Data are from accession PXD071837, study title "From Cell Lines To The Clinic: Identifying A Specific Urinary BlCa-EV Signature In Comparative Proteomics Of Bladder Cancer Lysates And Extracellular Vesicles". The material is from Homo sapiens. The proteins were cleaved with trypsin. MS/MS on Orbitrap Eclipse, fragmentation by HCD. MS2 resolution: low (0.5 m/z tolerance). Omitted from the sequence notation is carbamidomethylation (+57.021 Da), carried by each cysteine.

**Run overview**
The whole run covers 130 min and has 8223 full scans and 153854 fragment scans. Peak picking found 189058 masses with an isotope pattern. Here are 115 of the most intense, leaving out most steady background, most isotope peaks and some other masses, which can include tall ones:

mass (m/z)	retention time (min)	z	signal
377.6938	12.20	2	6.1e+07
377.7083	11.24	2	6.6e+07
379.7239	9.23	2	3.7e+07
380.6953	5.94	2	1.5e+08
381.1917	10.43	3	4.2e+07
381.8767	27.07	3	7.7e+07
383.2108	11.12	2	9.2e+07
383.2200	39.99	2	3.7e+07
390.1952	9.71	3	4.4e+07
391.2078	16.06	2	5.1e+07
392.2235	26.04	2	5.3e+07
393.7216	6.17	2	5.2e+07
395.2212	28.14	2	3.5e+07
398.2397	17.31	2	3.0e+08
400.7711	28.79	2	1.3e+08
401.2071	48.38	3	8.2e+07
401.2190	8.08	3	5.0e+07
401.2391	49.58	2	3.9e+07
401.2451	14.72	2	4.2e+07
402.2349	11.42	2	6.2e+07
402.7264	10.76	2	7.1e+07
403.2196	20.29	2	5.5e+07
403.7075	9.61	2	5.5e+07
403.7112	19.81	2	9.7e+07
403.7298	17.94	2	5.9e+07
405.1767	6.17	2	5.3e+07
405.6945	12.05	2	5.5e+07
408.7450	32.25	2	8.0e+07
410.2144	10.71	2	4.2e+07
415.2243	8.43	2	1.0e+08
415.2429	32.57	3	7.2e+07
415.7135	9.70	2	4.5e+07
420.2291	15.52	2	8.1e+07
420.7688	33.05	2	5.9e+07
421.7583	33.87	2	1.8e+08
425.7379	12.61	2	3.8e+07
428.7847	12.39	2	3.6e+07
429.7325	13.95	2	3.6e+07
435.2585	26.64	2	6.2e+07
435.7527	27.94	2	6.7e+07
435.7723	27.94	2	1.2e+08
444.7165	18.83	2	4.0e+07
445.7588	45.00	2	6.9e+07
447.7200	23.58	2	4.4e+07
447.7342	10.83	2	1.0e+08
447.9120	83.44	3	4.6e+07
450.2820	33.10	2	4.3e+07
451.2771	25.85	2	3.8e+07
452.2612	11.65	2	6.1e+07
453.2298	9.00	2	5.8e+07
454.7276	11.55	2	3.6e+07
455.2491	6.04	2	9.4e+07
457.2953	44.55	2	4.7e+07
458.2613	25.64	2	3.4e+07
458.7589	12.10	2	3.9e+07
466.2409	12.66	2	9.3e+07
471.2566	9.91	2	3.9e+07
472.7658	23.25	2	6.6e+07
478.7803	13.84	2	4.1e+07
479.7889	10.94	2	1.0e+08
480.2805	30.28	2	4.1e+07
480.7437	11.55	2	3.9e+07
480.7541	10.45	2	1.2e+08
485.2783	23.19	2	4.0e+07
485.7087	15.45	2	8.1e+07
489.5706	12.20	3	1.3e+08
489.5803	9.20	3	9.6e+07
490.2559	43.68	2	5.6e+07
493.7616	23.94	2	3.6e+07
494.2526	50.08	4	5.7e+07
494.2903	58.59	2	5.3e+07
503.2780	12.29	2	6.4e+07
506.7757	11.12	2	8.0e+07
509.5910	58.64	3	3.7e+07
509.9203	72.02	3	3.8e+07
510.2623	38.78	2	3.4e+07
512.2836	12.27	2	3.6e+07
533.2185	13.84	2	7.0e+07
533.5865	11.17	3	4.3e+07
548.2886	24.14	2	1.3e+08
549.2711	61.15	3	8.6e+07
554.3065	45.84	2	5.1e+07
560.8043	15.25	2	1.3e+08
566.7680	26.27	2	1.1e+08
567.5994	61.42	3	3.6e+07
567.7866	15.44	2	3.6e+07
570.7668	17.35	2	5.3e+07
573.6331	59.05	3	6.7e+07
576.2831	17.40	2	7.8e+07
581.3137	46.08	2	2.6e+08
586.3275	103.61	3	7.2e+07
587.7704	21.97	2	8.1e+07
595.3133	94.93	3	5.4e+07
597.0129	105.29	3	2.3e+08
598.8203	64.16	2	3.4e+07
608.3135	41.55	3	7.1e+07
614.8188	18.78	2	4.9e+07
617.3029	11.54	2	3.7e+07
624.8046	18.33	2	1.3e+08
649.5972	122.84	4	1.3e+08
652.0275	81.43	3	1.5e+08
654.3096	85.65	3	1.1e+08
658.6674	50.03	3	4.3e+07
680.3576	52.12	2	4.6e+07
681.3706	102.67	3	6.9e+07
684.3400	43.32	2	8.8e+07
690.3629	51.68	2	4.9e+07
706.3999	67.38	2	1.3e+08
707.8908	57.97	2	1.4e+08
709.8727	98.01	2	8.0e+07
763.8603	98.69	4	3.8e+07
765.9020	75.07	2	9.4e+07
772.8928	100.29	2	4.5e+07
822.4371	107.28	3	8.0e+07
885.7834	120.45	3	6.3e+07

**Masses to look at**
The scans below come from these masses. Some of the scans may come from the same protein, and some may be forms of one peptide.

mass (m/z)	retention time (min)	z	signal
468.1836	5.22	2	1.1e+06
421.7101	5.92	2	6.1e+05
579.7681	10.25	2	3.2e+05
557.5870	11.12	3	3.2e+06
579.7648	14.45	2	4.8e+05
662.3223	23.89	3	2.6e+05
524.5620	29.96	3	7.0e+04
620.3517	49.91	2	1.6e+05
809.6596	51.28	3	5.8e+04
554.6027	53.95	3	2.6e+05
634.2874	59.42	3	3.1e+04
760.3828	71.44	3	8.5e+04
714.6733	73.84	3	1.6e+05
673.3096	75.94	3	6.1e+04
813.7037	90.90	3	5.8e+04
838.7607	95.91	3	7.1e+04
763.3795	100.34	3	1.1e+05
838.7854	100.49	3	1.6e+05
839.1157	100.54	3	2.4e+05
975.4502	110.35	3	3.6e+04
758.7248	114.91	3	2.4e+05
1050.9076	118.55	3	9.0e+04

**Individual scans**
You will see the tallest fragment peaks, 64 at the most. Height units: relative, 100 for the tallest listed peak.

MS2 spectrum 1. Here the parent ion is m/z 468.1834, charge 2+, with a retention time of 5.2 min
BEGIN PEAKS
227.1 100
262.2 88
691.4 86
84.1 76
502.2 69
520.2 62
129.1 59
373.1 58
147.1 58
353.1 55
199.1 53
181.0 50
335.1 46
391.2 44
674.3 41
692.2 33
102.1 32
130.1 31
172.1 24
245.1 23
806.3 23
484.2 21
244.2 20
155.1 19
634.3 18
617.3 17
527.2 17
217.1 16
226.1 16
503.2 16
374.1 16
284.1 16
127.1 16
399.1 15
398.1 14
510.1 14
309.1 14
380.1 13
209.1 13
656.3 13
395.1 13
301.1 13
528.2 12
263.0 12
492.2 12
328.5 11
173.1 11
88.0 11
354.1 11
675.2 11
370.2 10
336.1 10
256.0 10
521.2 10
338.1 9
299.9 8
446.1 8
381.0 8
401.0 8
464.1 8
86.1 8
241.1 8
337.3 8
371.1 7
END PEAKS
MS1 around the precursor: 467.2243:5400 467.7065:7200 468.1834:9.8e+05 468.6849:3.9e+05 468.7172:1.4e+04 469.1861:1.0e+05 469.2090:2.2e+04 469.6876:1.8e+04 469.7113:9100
Assigned peaks:
ion	m/z
y1 +K	147.1
y2 +D	262.2
y3 +E	391.2
y4 +E	520.2
y5 +N	634.3
y6 +G	691.4
y7 +D	806.3
b2 +ED	245.1
b6	674.3
y1-H2O	129.1
y2-H2O	244.2
y5-NH3	617.3
b2-H2O	227.1
b3-H2O	284.1
b4-H2O	398.1
b4-NH3	399.1
b5-H2O	527.2
b6-H2O	656.3
a1	102.1
a2	217.1
y4 iso1	521.2
b6 iso1	675.2
y6 iso1	692.2
Top candidate: EDGNEEDK (prob. 99%)

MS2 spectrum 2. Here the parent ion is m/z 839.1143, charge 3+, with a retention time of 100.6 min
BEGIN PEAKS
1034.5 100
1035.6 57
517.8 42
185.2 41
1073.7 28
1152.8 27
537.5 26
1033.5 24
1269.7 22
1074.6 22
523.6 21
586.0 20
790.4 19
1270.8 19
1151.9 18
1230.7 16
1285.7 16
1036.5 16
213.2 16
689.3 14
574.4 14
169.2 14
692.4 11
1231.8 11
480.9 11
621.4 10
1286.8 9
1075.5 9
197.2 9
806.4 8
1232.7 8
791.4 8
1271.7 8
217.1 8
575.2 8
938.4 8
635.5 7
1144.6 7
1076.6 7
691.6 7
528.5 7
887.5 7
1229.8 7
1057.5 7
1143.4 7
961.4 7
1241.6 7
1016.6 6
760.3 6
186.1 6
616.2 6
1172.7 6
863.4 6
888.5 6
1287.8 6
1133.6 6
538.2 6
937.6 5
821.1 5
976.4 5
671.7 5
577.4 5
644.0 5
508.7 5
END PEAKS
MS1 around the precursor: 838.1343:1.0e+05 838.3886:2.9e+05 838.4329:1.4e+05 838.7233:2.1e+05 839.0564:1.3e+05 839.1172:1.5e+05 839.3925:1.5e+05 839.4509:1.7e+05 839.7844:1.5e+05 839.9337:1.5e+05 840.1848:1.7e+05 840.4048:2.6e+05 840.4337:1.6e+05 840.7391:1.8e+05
Assigned peaks:
ion	m/z
y5	574.4
y6 +N[Deamidated]	689.3
y7 +T	790.4
y9 +PF	1034.5
y9++	517.8
y10 +V	1133.6
y11 +P	1230.7
y17+++	621.4
y21++	1151.9
b2 +VI	213.2
b7	791.4
b11	1172.7
b12 +L	1285.7
y9-H2O	1016.6
b8-NH3	887.5
b10-H2O	1057.5
a2	185.2
y15++ or y22+++	806.4
y9 iso1	1035.6
y11 iso1	1231.8
b12 iso1	1286.8
Top candidate: VIPSQEHLNGPLPVPFTN[Deamidated]GEIQK (prob. 99%)

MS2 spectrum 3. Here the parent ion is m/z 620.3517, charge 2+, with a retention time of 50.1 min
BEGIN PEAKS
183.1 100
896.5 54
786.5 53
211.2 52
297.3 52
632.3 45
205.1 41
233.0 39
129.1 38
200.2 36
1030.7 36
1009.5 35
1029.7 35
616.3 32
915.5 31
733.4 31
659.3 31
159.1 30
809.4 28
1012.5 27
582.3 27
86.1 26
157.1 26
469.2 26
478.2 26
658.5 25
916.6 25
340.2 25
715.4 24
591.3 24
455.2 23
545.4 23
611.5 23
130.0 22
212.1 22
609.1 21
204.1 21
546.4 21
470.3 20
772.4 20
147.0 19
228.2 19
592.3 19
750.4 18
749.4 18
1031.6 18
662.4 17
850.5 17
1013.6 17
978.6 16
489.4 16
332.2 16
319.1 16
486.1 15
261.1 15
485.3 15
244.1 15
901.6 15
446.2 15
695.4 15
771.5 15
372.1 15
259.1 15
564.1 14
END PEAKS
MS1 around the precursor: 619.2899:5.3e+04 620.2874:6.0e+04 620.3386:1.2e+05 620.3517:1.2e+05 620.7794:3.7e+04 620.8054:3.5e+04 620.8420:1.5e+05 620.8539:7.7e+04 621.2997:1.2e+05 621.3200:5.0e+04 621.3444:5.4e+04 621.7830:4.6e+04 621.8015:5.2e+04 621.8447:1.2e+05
Assigned peaks:
ion	m/z
y1 +K	147.0
y2 +G	204.1
y4 +QN	446.2
y5 +V	545.4
y6 +I	658.5
y7 +I	771.5
y9 +EE	1029.7
b2 +PI	211.2
b3 +E	340.2
b4 +E	469.2
b5 +I	582.3
b6 +I	695.4
y1-H2O	129.1
y9-NH3	1012.5
a2	183.1
p-H2O++	611.5
Imm-L/I	86.1
y9-NH3 iso1	1013.6
Top candidate: PIEEIIVQNGK (prob. 90%)

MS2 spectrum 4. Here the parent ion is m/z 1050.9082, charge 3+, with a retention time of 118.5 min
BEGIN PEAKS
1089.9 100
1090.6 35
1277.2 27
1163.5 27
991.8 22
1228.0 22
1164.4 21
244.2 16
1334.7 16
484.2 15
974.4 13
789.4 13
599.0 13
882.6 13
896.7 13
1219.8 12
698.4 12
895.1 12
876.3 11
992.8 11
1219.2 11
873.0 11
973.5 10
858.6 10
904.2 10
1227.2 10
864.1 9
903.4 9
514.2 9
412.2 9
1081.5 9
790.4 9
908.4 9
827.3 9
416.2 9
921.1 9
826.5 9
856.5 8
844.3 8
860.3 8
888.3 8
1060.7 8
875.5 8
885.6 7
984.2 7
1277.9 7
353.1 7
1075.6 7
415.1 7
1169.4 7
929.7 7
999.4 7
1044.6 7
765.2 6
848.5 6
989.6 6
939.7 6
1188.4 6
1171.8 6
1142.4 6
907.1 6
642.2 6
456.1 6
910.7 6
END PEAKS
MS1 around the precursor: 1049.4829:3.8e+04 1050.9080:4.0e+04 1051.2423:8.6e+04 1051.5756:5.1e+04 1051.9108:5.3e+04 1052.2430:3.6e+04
Assigned peaks:
ion	m/z
y2 +PK	244.2
y4 +PA	412.2
y12	1219.8
y15++ +VLP	765.2
y19++	991.8
y21++ +PV	1089.9
y22++ +F	1163.5
y23++ +Q	1227.2
y25++ +DV	1334.7
y28+++ +PAM	989.6
b4	353.1
b5 +M	484.2
b7 +DV	698.4
b8 +Q	826.5
b9 +F	973.5
b11 +PV	1169.4
b19++	1044.6
Top candidate: PSPAMDVQFPVPNLEVLPRPPVVASTPAPK (prob. 90%)

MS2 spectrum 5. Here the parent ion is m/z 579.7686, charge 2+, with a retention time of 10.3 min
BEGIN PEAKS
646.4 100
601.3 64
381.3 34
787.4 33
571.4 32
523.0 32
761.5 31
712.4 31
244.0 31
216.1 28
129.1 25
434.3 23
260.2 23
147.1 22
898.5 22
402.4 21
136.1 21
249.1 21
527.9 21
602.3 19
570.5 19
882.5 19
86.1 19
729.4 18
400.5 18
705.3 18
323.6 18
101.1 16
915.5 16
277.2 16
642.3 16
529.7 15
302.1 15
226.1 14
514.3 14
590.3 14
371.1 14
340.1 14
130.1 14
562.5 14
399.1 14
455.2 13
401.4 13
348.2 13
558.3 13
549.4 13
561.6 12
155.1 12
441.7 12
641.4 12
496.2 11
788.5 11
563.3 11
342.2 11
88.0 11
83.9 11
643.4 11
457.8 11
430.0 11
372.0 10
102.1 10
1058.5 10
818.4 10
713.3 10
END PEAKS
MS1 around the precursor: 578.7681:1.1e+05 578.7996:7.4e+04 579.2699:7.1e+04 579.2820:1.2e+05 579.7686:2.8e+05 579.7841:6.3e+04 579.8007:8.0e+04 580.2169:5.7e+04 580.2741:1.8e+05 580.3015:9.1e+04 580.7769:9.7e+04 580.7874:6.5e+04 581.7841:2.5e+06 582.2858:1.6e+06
Assigned peaks:
ion	m/z
y1 +K	147.1
y2 +L	260.2
y5 +PED	601.3
y7 +GE	787.4
y8 +Q	915.5
y9++ +E	523.0
b2 +NE	244.0
b5 +QGE	558.3
y1-H2O	129.1
b2-H2O	226.1
a2	216.1
Imm-L/I	86.1
y5 iso1	602.3
y7 iso1	788.5
Top candidate: NEQGEPEDLK (prob. 99%)

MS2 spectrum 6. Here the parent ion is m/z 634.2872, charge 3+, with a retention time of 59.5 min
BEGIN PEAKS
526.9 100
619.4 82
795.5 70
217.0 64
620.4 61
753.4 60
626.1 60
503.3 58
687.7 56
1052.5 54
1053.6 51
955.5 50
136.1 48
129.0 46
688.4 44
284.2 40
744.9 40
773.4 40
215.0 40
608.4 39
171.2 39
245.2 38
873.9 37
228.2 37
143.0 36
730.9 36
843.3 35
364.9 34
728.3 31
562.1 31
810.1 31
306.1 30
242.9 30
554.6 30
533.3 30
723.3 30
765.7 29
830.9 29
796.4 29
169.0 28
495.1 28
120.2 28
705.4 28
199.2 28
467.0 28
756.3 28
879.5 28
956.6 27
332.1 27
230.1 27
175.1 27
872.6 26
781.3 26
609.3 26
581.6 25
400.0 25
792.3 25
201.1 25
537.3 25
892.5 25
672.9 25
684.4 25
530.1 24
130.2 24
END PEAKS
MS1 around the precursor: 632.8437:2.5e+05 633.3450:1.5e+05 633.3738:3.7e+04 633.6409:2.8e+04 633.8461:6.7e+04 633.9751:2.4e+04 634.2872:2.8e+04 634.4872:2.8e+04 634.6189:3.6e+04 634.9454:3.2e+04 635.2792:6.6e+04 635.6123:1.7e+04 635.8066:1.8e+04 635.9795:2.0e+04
Assigned peaks:
ion	m/z
y1 +R	175.1
y6	626.1
y15++	687.7
b2 +M[Oxidation]P	245.2
b3 +S	332.1
b16++	723.3
b18++ +GS	795.5
a2	217.0
Top candidate: M[Oxidation]PSPVDASSADGGSGLGSHR (prob. 90%)

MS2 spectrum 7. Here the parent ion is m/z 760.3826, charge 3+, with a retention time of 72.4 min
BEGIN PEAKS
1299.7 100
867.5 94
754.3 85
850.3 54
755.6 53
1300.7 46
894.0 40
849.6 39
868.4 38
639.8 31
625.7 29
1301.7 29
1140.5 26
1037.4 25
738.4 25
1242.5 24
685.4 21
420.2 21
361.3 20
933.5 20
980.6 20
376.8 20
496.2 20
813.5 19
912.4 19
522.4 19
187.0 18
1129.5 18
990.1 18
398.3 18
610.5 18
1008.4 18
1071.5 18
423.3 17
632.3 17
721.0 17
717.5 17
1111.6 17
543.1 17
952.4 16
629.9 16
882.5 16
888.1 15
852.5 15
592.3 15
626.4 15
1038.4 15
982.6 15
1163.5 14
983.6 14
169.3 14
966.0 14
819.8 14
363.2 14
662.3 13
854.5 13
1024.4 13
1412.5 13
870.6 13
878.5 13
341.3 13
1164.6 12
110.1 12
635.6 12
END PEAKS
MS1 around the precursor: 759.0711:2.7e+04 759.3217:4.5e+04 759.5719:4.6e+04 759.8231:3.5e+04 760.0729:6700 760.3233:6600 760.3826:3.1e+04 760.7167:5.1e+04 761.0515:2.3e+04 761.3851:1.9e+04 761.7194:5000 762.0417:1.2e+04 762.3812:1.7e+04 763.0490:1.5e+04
Assigned peaks:
ion	m/z
y3 +YLK	423.3
y4 +V	522.4
y5 +Y	685.4
y6 +Q	813.5
y10	1242.5
y11 +G	1299.7
b4	496.2
b6 +EE	754.3
b7 +I	867.5
b8 +I	980.6
b9 +G	1037.4
b7-NH3	850.3
b15-H2O++	870.6
b7 iso1	868.4
b9 iso1	1038.4
y11 iso1	1300.7
Top candidate: NPQREEIIGN[Deamidated]GEQQYVYLK (prob. 75%); alternatively NPQREEIIGNGEQ[Deamidated]QYVYLK (prob. 20%)

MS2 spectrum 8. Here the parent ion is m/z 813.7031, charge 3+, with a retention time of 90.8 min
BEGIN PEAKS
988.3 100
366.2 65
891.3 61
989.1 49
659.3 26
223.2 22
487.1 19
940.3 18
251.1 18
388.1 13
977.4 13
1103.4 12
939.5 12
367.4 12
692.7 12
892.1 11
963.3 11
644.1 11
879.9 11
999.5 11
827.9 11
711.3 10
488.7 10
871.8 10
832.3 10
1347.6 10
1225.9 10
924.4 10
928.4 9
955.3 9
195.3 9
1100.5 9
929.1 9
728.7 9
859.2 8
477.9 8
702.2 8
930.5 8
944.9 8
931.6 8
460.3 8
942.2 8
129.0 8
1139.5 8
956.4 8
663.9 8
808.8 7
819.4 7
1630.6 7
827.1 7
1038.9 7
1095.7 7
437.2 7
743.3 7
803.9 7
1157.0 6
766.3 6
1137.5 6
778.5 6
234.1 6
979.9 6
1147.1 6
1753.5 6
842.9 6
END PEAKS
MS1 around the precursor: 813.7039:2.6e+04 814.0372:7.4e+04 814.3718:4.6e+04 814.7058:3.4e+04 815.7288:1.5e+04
Assigned peaks:
ion	m/z
y2 +SK	234.1
y6	711.3
y8 +PF	955.3
y11++ +PD[Cation:Na]H	663.9
y12++ +E	728.7
y15++ +PPM	891.3
y16++ +P	939.5
y17++ +P	988.3
b2 +SY	251.1
b3 +D	366.2
b6 +VPP	659.3
b12	1347.6
b19++	1103.4
b20++ +S	1147.1
y1-H2O	129.0
y16-H2O++	930.5
a2	223.2
Top candidate: SYDVPPPPMEPDHPFYSNISK with a sodium ion in place of a proton (+21.982 Da) (unlocalised) (prob. 90%)

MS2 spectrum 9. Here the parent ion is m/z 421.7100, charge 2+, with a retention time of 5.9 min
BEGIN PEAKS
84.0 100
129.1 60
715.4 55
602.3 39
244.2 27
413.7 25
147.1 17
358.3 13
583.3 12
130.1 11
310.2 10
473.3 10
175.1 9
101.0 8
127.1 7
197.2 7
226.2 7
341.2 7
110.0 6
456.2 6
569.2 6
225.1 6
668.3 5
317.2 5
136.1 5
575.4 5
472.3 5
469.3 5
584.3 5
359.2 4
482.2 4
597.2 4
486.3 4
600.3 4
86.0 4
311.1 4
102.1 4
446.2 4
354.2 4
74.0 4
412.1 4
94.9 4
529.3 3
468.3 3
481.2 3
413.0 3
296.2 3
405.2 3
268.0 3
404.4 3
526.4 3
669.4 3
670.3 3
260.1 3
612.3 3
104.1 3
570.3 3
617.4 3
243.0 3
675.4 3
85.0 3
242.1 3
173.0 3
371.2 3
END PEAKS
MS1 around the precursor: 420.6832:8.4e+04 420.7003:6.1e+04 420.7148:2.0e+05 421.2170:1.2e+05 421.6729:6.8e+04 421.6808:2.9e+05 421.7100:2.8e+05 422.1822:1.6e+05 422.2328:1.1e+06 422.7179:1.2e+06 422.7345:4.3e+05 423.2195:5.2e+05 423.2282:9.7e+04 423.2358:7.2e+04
Assigned peaks:
ion	m/z
y1 +R	175.1
y3 +AA	317.2
y6 +PEG	600.3
b2 +AG	129.1
b3 +N	243.0
b5 +PE	469.3
b6 +G	526.4
b7 +A	597.2
b8 +A	668.3
y5-NH3	486.3
y6-NH3	583.3
b3-H2O	225.1
b3-NH3	226.2
a2	101.0
y6-NH3 iso1	584.3
b8 iso1	669.4
Top candidate: AGNPEGAAR (prob. 95%)

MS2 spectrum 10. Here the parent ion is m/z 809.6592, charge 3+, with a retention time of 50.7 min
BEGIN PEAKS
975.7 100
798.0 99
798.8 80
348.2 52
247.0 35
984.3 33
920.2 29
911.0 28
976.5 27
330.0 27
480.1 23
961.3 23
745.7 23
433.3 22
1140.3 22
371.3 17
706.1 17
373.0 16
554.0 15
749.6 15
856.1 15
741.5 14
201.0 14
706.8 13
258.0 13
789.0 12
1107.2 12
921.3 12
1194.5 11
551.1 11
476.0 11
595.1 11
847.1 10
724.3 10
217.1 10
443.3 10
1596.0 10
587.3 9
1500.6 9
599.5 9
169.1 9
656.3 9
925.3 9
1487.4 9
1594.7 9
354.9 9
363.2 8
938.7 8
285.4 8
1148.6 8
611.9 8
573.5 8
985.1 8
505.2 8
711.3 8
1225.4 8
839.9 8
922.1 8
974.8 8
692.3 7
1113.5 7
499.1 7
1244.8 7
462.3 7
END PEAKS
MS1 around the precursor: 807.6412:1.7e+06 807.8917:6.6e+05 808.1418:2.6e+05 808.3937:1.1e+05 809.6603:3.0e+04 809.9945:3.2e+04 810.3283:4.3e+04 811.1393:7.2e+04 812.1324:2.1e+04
Assigned peaks:
ion	m/z
y4	480.1
y5 +D	595.1
y6 +E	724.3
y9 +HMD	1107.2
y10 +S	1194.5
y12++ +TD	706.1
y13++ +S	749.6
y14 +P	1594.7
y14++	798.0
y16++ +ED	920.2
y17++ +Q	984.3
y17+++	656.3
y20++ +DTI	1148.6
b2 +MD	247.0
b3 +T	348.2
y2-H2O	258.0
y4-H2O	462.3
y14-H2O++	789.0
y16-H2O++	911.0
b3-H2O	330.0
b4-H2O	443.3
a4	433.3
Top candidate: MDTIQEDPSTDSHMDEDGFEK (prob. 99%)

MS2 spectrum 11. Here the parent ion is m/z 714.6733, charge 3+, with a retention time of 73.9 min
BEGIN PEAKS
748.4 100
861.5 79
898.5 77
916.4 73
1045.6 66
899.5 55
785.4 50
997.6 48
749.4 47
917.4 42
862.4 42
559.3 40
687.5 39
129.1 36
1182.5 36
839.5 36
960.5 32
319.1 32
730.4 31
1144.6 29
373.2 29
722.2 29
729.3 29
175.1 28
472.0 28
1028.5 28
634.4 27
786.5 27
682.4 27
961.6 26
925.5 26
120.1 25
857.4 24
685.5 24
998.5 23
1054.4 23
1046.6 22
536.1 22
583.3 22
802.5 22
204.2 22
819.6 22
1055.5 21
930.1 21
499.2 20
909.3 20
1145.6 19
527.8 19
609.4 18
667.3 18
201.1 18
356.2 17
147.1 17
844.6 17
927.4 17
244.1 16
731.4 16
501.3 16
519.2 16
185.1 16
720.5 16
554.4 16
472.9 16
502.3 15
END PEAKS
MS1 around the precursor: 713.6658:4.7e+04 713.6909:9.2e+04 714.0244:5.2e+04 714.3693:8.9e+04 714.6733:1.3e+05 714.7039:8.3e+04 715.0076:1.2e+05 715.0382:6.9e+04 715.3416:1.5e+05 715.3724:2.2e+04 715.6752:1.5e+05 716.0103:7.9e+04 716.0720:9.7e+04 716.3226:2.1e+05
Assigned peaks:
ion	m/z
y1 +K	147.1
y2 +G	204.2
y3 +D	319.1
y5 +TV	519.2
y6 +D	634.4
y7 +N	748.4
y8 +L	861.5
y9 +V	960.5
y11++ +EQ	609.4
y16++	909.3
b5	554.4
b6 +Q	682.4
b8 +DQ	925.5
b9 +E	1054.4
b9++	527.8
b10 +Q	1182.5
y1-H2O	129.1
y5-H2O	501.3
y7-H2O or y13++	730.4
y7 iso1	749.4
y8 iso1	862.4
Top candidate: EPVPMQDQEQVLNDTVDGK (prob. 99%)

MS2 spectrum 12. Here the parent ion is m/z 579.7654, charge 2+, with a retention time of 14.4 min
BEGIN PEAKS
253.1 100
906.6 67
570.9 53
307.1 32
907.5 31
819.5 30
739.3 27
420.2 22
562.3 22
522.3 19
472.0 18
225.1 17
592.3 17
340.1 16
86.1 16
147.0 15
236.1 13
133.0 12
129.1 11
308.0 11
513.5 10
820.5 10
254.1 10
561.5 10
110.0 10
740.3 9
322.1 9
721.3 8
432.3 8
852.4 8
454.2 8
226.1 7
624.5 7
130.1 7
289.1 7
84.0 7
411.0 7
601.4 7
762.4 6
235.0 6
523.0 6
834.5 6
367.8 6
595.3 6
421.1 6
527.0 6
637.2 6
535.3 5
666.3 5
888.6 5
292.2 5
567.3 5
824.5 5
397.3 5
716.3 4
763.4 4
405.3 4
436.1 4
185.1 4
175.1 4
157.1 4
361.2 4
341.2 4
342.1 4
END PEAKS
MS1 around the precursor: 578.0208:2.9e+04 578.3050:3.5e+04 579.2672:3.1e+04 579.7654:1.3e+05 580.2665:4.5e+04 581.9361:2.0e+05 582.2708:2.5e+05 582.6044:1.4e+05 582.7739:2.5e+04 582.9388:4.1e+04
Assigned peaks:
ion	m/z
y1 +K	147.0
y2 +C	307.1
y3 +I	420.2
y4 +D	535.3
y5 +G	592.3
y7 +GI	762.4
y8 +G	819.5
y9 +S	906.6
y10++ +H	522.3
b2 +DH	253.1
b3 +S	340.1
b5 +GG	454.2
b6 +I	567.3
b8 +GD	739.3
b9 +I	852.4
y1-H2O	129.1
y2-H2O	289.1
b2-H2O	235.0
b3-H2O	322.1
b5-H2O	436.1
b8-H2O	721.3
a2	225.1
p-H2O++	570.9
Imm-L/I	86.1
Imm-H	110.0
y3 iso1	421.1
b8 iso1	740.3
y8 iso1	820.5
y9 iso1	907.5
Top candidate: DHSGGIGDICK (prob. 99%)

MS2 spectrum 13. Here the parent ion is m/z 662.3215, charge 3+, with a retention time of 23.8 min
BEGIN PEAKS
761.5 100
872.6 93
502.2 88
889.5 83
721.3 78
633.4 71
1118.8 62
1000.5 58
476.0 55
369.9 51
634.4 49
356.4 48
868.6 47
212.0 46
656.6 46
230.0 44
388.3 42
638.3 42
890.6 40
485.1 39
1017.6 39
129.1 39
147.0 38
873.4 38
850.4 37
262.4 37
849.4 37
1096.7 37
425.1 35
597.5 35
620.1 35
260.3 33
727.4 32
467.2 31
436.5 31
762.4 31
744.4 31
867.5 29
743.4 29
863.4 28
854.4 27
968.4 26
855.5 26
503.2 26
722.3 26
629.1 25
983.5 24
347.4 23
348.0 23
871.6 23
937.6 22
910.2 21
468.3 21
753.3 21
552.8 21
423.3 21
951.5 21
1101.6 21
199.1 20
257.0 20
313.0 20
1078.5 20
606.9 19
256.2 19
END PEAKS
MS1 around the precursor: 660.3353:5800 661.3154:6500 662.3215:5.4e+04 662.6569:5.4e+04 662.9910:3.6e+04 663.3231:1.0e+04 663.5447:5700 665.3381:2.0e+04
Assigned peaks:
ion	m/z
y1 +K	147.0
y2 +L	260.3
y3 +Q	388.3
y4 +N	502.2
y5 +M	633.4
y6 +Q	761.5
y7 +Q	889.5
y8 +Q	1017.6
y9 +T	1118.8
b2 +PT	199.1
b3 +G	256.2
b4 +G	313.0
b6 +PG	467.2
b9 +GGG	638.3
b11 +TQ	867.5
b12 +T	968.4
b12++	485.1
b13 +Q	1096.7
b18++	863.4
y6-H2O	743.4
y7-H2O	871.6
y9-NH3	1101.6
b13-H2O	1078.5
b18-H2O++	854.4
p-H2O+++	656.6
y4 iso1	503.2
y6 iso1	762.4
y7 iso1	890.6
Top candidate: PTGGPGGGGTQTQQQMNQLK (prob. 99%)

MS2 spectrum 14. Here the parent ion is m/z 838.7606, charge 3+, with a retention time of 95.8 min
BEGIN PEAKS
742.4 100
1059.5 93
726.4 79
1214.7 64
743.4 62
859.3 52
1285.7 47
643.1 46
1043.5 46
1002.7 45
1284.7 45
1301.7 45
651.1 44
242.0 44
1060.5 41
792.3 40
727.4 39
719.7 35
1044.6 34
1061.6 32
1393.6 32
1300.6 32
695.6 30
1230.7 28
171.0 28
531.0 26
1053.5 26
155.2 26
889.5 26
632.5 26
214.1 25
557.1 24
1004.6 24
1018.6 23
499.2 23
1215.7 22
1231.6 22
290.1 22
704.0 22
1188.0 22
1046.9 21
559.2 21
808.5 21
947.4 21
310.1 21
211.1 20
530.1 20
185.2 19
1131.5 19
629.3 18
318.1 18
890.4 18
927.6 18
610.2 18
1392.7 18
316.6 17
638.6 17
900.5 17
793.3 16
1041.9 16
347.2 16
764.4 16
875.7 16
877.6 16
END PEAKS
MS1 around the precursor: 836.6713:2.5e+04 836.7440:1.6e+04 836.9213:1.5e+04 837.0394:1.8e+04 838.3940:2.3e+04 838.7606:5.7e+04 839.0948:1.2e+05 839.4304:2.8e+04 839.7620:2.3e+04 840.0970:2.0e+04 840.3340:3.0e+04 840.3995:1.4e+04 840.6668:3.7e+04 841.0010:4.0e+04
Assigned peaks:
ion	m/z
y2 +DR	290.1
y3 +G	347.2
y6 +GPQ	629.3
y7 +P[Oxidation]	742.4
y8 +F	889.5
y10 +PG	1043.5
y13 +PGS	1284.7
y13++	643.1
y16++ +EGL	792.3
y22++	1046.9
b3 +IVP	310.1
b11++	531.0
b13 +GL	1230.7
a2	185.2
y7 iso1	743.4
y8 iso1	890.4
y10 iso1	1044.6
b13 iso1	1231.6
Top candidate: IVPLP[Oxidation]GPP[Oxidation]GAEGLPGSPGFP[Oxidation]GPQGDR (prob. 20%); alternatively IVPLP[Oxidation]GPP[Oxidation]GAEGLPGSP[Oxidation]GFPGPQGDR (prob. 5%)

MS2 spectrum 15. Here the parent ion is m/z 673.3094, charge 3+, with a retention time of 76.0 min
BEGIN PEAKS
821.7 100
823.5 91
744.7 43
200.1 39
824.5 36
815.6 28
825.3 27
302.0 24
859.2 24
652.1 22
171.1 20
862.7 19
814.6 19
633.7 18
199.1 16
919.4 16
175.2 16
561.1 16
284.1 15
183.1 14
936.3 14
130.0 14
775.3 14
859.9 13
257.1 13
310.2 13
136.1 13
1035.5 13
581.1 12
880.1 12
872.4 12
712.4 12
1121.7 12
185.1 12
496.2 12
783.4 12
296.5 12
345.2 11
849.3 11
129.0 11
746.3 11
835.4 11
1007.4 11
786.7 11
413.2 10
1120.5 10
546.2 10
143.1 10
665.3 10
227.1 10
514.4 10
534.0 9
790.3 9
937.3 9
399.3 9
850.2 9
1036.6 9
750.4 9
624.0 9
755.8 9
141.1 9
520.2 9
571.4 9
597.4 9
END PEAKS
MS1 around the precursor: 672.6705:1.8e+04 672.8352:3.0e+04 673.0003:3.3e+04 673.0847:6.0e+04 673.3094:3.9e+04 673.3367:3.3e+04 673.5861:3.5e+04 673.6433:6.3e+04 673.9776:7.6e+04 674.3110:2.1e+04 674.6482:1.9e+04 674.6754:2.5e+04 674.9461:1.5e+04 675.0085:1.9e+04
Assigned peaks:
ion	m/z
y2 +HK	284.1
y3 +D	399.3
y3++	200.1
y6 +ALE	712.4
y7 +C	872.4
y8 +Y	1035.5
y14++	775.3
y15++ +P	823.5
b2 +VA	171.1
b3 +M	302.0
b18++	936.3
y1-NH3	130.0
a2	143.1
Imm-Y	136.1
y8 iso1	1036.6
Top candidate: VAMAPDGNGGLYCALEDHK (prob. 99%)

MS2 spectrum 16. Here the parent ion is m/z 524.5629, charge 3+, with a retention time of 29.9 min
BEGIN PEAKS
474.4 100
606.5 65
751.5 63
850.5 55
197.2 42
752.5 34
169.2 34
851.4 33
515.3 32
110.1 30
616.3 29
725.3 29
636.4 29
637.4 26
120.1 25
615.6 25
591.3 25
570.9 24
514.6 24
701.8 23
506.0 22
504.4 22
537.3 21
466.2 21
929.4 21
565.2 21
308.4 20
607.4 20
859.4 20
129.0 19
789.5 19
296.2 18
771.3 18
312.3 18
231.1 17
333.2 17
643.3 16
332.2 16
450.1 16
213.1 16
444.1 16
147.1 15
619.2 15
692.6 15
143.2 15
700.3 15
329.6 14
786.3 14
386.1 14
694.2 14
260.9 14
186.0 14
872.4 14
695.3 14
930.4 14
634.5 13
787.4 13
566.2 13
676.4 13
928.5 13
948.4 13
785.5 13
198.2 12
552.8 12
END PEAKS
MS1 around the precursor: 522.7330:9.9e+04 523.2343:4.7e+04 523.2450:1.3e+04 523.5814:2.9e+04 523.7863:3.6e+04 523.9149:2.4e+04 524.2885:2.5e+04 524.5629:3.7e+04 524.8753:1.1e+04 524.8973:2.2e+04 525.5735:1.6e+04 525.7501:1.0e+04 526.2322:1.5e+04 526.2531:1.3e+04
Assigned peaks:
ion	m/z
y1 +K	147.1
y4 +MN[Deamidated]G	450.1
y6 +CD	725.3
y7 +F	872.4
y8 +G	929.4
b6	643.3
b7 +G	700.3
b9++ +FC	504.4
b2-NH3	169.2
y5 or y10++	565.2
Imm-F	120.1
y8 iso1	930.4
Top candidate: GKPCTVGFCDMN[Deamidated]GK (prob. 90%)

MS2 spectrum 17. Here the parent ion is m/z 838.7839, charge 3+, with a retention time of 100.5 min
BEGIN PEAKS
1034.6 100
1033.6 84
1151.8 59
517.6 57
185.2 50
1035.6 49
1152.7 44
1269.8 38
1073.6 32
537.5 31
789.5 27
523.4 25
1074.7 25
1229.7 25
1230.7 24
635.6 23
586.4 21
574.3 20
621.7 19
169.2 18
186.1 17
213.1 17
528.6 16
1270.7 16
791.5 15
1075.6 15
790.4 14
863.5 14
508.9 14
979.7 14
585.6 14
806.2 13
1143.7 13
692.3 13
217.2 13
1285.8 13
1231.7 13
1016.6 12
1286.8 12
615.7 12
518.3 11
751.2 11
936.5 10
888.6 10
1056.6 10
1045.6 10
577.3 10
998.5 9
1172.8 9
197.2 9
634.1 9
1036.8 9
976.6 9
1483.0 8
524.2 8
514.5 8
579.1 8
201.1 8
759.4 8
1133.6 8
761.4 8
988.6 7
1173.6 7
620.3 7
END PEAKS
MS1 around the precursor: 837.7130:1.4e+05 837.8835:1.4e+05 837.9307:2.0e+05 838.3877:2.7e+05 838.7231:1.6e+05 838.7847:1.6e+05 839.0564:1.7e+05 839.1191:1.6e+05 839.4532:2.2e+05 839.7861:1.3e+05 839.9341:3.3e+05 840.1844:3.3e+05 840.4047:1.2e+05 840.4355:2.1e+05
Relative to scan 2, this peptide measures about 0.99 Da lighter. Recurring here: scan 2's b2, b7, b12, y5, y9++ and y21++.
Assigned peaks:
ion	m/z
y5	574.3
y7 +TN	789.5
y8 +F	936.5
y9 +P	1033.6
y9++	517.6
y11 +PV	1229.7
y15++	806.2
y21++	1151.8
b2 +VI	213.1
b7	791.5
b12	1285.8
b13++ +P	692.3
b16++ +VPF	863.5
y9-NH3	1016.6
a2	185.2
y7 iso1	790.4
y11 iso1	1230.7
b12 iso1	1286.8
Top candidate: VIPSQEHLNGPLPVPFTNGEIQK (prob. 99%)

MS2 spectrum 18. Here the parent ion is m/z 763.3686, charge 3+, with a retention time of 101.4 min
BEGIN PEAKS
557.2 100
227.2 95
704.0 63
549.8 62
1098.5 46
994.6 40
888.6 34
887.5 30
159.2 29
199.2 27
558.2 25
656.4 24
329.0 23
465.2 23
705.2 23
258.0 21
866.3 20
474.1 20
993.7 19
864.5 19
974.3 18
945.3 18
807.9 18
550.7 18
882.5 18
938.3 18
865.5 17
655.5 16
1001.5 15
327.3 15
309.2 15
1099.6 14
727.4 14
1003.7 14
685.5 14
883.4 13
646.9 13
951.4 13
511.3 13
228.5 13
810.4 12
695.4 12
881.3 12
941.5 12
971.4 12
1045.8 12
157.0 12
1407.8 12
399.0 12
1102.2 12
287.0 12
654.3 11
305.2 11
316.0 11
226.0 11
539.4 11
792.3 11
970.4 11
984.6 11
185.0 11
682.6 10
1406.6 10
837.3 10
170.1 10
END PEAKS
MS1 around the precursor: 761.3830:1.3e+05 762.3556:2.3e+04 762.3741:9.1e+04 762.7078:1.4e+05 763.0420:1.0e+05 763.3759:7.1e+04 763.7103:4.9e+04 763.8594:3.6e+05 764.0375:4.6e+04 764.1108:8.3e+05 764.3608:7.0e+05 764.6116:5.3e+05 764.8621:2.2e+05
Assigned peaks:
ion	m/z
y3 +ASK	305.2
y4 +C	465.2
y6 +YV	727.4
y7 +C	887.5
y8 +N	1001.5
y9 +P	1098.5
y9++	549.8
y11++ +PN	655.5
y12 +P	1406.6
y12++	704.0
b2 +LL	227.2
b6	654.3
b8 +LD	882.5
b8-H2O	864.5
a2	199.2
y9 iso1	1099.6
Top candidate: LLVPCALDPPNPNCYVCASK (prob. 99%)

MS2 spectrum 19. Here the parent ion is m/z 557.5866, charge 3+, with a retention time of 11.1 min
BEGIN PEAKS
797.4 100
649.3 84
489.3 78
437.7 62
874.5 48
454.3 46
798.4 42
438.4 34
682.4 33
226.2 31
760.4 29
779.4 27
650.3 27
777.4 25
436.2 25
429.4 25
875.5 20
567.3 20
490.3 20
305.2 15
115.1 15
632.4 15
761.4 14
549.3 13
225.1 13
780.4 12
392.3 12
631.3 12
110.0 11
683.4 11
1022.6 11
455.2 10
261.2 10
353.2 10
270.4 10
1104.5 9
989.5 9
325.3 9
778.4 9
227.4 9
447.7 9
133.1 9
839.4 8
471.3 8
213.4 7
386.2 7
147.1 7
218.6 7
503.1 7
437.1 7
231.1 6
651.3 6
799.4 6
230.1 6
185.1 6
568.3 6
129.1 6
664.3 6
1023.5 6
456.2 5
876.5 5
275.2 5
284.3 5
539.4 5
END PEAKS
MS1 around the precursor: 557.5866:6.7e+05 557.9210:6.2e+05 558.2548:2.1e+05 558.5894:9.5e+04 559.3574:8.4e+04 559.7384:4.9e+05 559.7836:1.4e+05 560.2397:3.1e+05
Assigned peaks:
ion	m/z
y1 +K	147.1
y3 +GT	305.2
y4 +S	392.3
y5 +P	489.3
y6 +C	649.3
y7 +Q	777.4
y8 +P	874.5
y8++	437.7
y9 +D	989.5
y10 +D	1104.5
b2 +HS	225.1
b3 +Q	353.2
b4 +T	454.3
b5 +I	567.3
b5++	284.3
b6 +D	682.4
b7 +D	797.4
b8++ +P	447.7
b9 +Q	1022.6
y1-H2O	129.1
y2-H2O	230.1
y5-H2O	471.3
y6-NH3	632.4
y7-NH3	760.4
b4-H2O	436.2
b5-H2O	549.3
b6-H2O	664.3
b7-H2O	779.4
a5	539.4
y6++ or a3	325.3
y6-H2O or b11-H2O++	631.3
b4-H2O iso1	437.1
b4 iso1	455.2
y5 iso1	490.3
b5 iso1	568.3
y6 iso1	650.3
b6 iso1	683.4
y7-NH3 iso1	761.4
y7 iso1	778.4
b7-H2O iso1	780.4
b7 iso1	798.4
y8 iso1	875.5
b9 iso1	1023.5
Top candidate: HSQTIDDPQCPSGTK (prob. 99%)

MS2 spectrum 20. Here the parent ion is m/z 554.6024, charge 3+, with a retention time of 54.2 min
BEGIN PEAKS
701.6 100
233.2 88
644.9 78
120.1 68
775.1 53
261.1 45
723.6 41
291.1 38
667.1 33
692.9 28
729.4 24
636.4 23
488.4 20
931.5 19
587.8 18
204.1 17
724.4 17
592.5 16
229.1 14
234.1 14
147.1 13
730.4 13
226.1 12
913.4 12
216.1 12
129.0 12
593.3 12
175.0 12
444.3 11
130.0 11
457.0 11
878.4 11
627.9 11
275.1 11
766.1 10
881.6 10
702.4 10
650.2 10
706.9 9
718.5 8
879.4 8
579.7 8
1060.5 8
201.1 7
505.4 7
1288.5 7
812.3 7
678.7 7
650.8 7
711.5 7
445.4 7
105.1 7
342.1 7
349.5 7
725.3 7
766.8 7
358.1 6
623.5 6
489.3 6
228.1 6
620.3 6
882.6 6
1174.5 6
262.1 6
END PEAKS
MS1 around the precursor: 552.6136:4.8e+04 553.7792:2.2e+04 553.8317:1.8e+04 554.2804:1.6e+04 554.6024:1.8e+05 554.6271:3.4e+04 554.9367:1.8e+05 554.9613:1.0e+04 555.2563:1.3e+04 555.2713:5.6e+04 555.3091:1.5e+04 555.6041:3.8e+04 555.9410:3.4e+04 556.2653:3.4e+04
Assigned peaks:
ion	m/z
y1 +K	147.1
y4 +DIL	488.4
y10	931.5
y11+++ +D	349.5
y13 +LE	1288.5
y13++	644.9
y15++ +ED	766.8
b10	1060.5
b12 +GG	1174.5
b12++	587.8
b14++ +DI	701.6
y1-H2O	129.0
b14-H2O++	692.9
y4 iso1	489.3
Top candidate: EEDLEDGSKGGGDILK (prob. 75%)

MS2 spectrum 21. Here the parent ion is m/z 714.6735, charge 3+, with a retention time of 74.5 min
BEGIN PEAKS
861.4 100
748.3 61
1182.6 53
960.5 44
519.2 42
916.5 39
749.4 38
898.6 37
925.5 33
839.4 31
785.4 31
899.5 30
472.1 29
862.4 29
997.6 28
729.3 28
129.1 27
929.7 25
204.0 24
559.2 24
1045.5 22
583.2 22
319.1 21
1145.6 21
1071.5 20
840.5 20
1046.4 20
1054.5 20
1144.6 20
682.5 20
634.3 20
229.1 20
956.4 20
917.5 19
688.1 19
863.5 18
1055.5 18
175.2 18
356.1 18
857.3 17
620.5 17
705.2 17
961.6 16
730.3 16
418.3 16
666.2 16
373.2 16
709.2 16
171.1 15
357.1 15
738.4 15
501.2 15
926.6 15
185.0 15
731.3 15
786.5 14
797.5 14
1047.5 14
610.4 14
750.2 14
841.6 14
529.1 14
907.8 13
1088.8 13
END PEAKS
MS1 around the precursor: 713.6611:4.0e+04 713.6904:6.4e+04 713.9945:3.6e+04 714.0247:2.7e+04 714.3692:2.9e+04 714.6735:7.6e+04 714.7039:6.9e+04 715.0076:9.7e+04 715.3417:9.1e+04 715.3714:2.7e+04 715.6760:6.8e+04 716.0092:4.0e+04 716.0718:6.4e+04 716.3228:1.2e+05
Same precursor as scan 11. Recurring here: scan 11's b10, y2, y3, y5, y6, y7, y8 and y9.
Assigned peaks:
ion	m/z
y2 +GK	204.0
y3 +D	319.1
y4 +V	418.3
y5 +T	519.2
y6 +D	634.3
y7 +N	748.3
y8 +L	861.4
y9 +V	960.5
b6	682.5
b8 +DQ	925.5
b9 +E	1054.5
b10 +Q	1182.6
y1-H2O	129.1
y5-H2O	501.2
y7 iso1	749.4
y8 iso1	862.4
b8 iso1	926.6
y9 iso1	961.6
Top candidate: EPVPMQDQEQVLNDTVDGK (prob. 99%)

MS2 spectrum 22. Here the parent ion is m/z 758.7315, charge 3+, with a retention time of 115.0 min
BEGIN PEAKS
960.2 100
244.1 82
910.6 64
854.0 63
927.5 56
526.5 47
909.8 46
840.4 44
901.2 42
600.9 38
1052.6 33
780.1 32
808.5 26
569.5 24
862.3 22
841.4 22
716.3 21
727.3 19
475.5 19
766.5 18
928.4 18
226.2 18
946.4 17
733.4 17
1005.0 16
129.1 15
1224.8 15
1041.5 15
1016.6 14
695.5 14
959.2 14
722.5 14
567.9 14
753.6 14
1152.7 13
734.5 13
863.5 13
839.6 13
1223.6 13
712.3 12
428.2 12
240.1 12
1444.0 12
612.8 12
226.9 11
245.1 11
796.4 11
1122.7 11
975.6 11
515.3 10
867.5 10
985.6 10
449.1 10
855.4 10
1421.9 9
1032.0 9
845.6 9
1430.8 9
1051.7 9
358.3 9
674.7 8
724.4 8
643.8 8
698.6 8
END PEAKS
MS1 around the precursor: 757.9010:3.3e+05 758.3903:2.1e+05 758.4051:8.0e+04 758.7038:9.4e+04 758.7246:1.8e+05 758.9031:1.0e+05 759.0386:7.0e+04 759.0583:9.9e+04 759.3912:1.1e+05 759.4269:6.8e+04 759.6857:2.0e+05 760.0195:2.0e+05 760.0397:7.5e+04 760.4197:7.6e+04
Assigned peaks:
ion	m/z
y13++	753.6
y14+++ +A	526.5
y17++ +IDD	960.2
b13	1430.8
b14++ +Q	780.1
y1-H2O	129.1
b9-H2O	985.6
y6 or b13++	716.3
Top candidate: LQLIDDAFSLSNLQDFGHLK (prob. 60%)

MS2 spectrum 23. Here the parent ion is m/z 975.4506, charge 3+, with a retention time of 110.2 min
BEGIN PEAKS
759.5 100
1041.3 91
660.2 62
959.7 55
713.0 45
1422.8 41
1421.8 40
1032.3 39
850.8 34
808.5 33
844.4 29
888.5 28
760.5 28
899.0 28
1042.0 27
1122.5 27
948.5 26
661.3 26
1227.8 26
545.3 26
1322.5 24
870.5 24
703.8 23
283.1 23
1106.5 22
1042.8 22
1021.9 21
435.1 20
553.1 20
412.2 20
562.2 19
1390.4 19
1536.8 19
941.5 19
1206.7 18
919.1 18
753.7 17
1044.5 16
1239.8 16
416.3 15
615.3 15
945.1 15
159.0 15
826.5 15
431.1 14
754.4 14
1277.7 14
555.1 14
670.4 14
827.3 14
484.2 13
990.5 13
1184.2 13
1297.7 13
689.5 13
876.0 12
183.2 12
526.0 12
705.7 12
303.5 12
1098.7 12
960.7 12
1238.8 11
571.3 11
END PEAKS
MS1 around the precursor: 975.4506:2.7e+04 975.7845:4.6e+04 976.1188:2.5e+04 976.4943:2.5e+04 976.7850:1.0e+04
Assigned peaks:
ion	m/z
y4	416.3
y7 +PMD	759.5
y8 +E	888.5
y9 +A	959.7
y10 +Y	1122.5
y13 +PSD	1421.8
y14 +D	1536.8
y19++	1041.3
b6	545.3
b9 +WLP	941.5
b8-H2O	826.5
b8 or b16++	844.4
Imm-W	159.0
y7 iso1	760.5
y9 iso1	960.7
y13 iso1	1422.8
Top candidate: SVSSSPWLPQDGFDPSDYAEPMDAVVK (prob. 90%)

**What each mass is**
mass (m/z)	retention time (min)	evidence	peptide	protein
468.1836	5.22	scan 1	EDGNEEDK	YBX1
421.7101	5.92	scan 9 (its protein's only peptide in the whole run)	AGNPEGAAR	FKBPL (rests on one peptide)
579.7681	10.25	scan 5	NEQGEPEDLK	RNF213
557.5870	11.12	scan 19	HSQTIDDPQCPSGTK	COL4A1
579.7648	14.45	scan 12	DHSGGIGDICK	LACTB2
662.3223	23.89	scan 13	PTGGPGGGGTQTQQQMNQLK	DDX6
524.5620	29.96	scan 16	GKPCTVGFCDMN[Deamidated]GK	ADAM17
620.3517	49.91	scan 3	PIEEIIVQNGK	-
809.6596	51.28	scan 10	MDTIQEDPSTDSHMDEDGFEK	ADAM17
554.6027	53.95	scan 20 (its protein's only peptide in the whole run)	EEDLEDGSKGGGDILK (uncertain)	TSHZ2, if the peptide is right (rests on one peptide)
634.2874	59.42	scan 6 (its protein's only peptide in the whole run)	M[Oxidation]PSPVDASSADGGSGLGSHR	SEBOX (rests on one peptide)
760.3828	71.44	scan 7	NPQREEIIGN[Deamidated]GEQQYVYLK (site uncertain)	LACTB2
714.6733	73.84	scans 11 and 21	EPVPMQDQEQVLNDTVDGK	RASA1
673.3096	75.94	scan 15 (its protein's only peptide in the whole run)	VAMAPDGNGGLYCALEDHK	UAP1L1 (rests on one peptide)
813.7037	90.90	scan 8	SYDVPPPPMEPDHPFYSNISK, carrying a sodium ion in place of a proton (+21.982 Da) at an undetermined site	PGAM1 (or a close relative)
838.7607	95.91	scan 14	IVPLP[Oxidation]GPP[Oxidation]GAEGLPGSPGFP[Oxidation]GPQGDR (only a guess)	COL4A1, if the peptide is right
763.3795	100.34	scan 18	LLVPCALDPPNPNCYVCASK	UBA2
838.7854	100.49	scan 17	VIPSQEHLNGPLPVPFTNGEIQK	NHERF1
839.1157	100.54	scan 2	VIPSQEHLNGPLPVPFTN[Deamidated]GEIQK	NHERF1
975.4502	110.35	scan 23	SVSSSPWLPQDGFDPSDYAEPMDAVVK	ARHGAP35
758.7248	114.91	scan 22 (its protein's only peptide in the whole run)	LQLIDDAFSLSNLQDFGHLK (uncertain)	LVRN, if the peptide is right (rests on one peptide)
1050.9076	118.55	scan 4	PSPAMDVQFPVPNLEVLPRPPVVASTPAPK	KATNB1

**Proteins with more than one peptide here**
- Scans 7 and 12: 2 peptides of Endoribonuclease LACTB2 (LACTB2, Q53H82). These scans cover residues 81-91 and 107-125 of its 288 residues.
- Scans 10 and 16: 2 peptides of Disintegrin and metalloproteinase domain-containing protein 17 (ADAM17, P78536). These scans cover residues 627-640 and 759-779 of its 824 residues.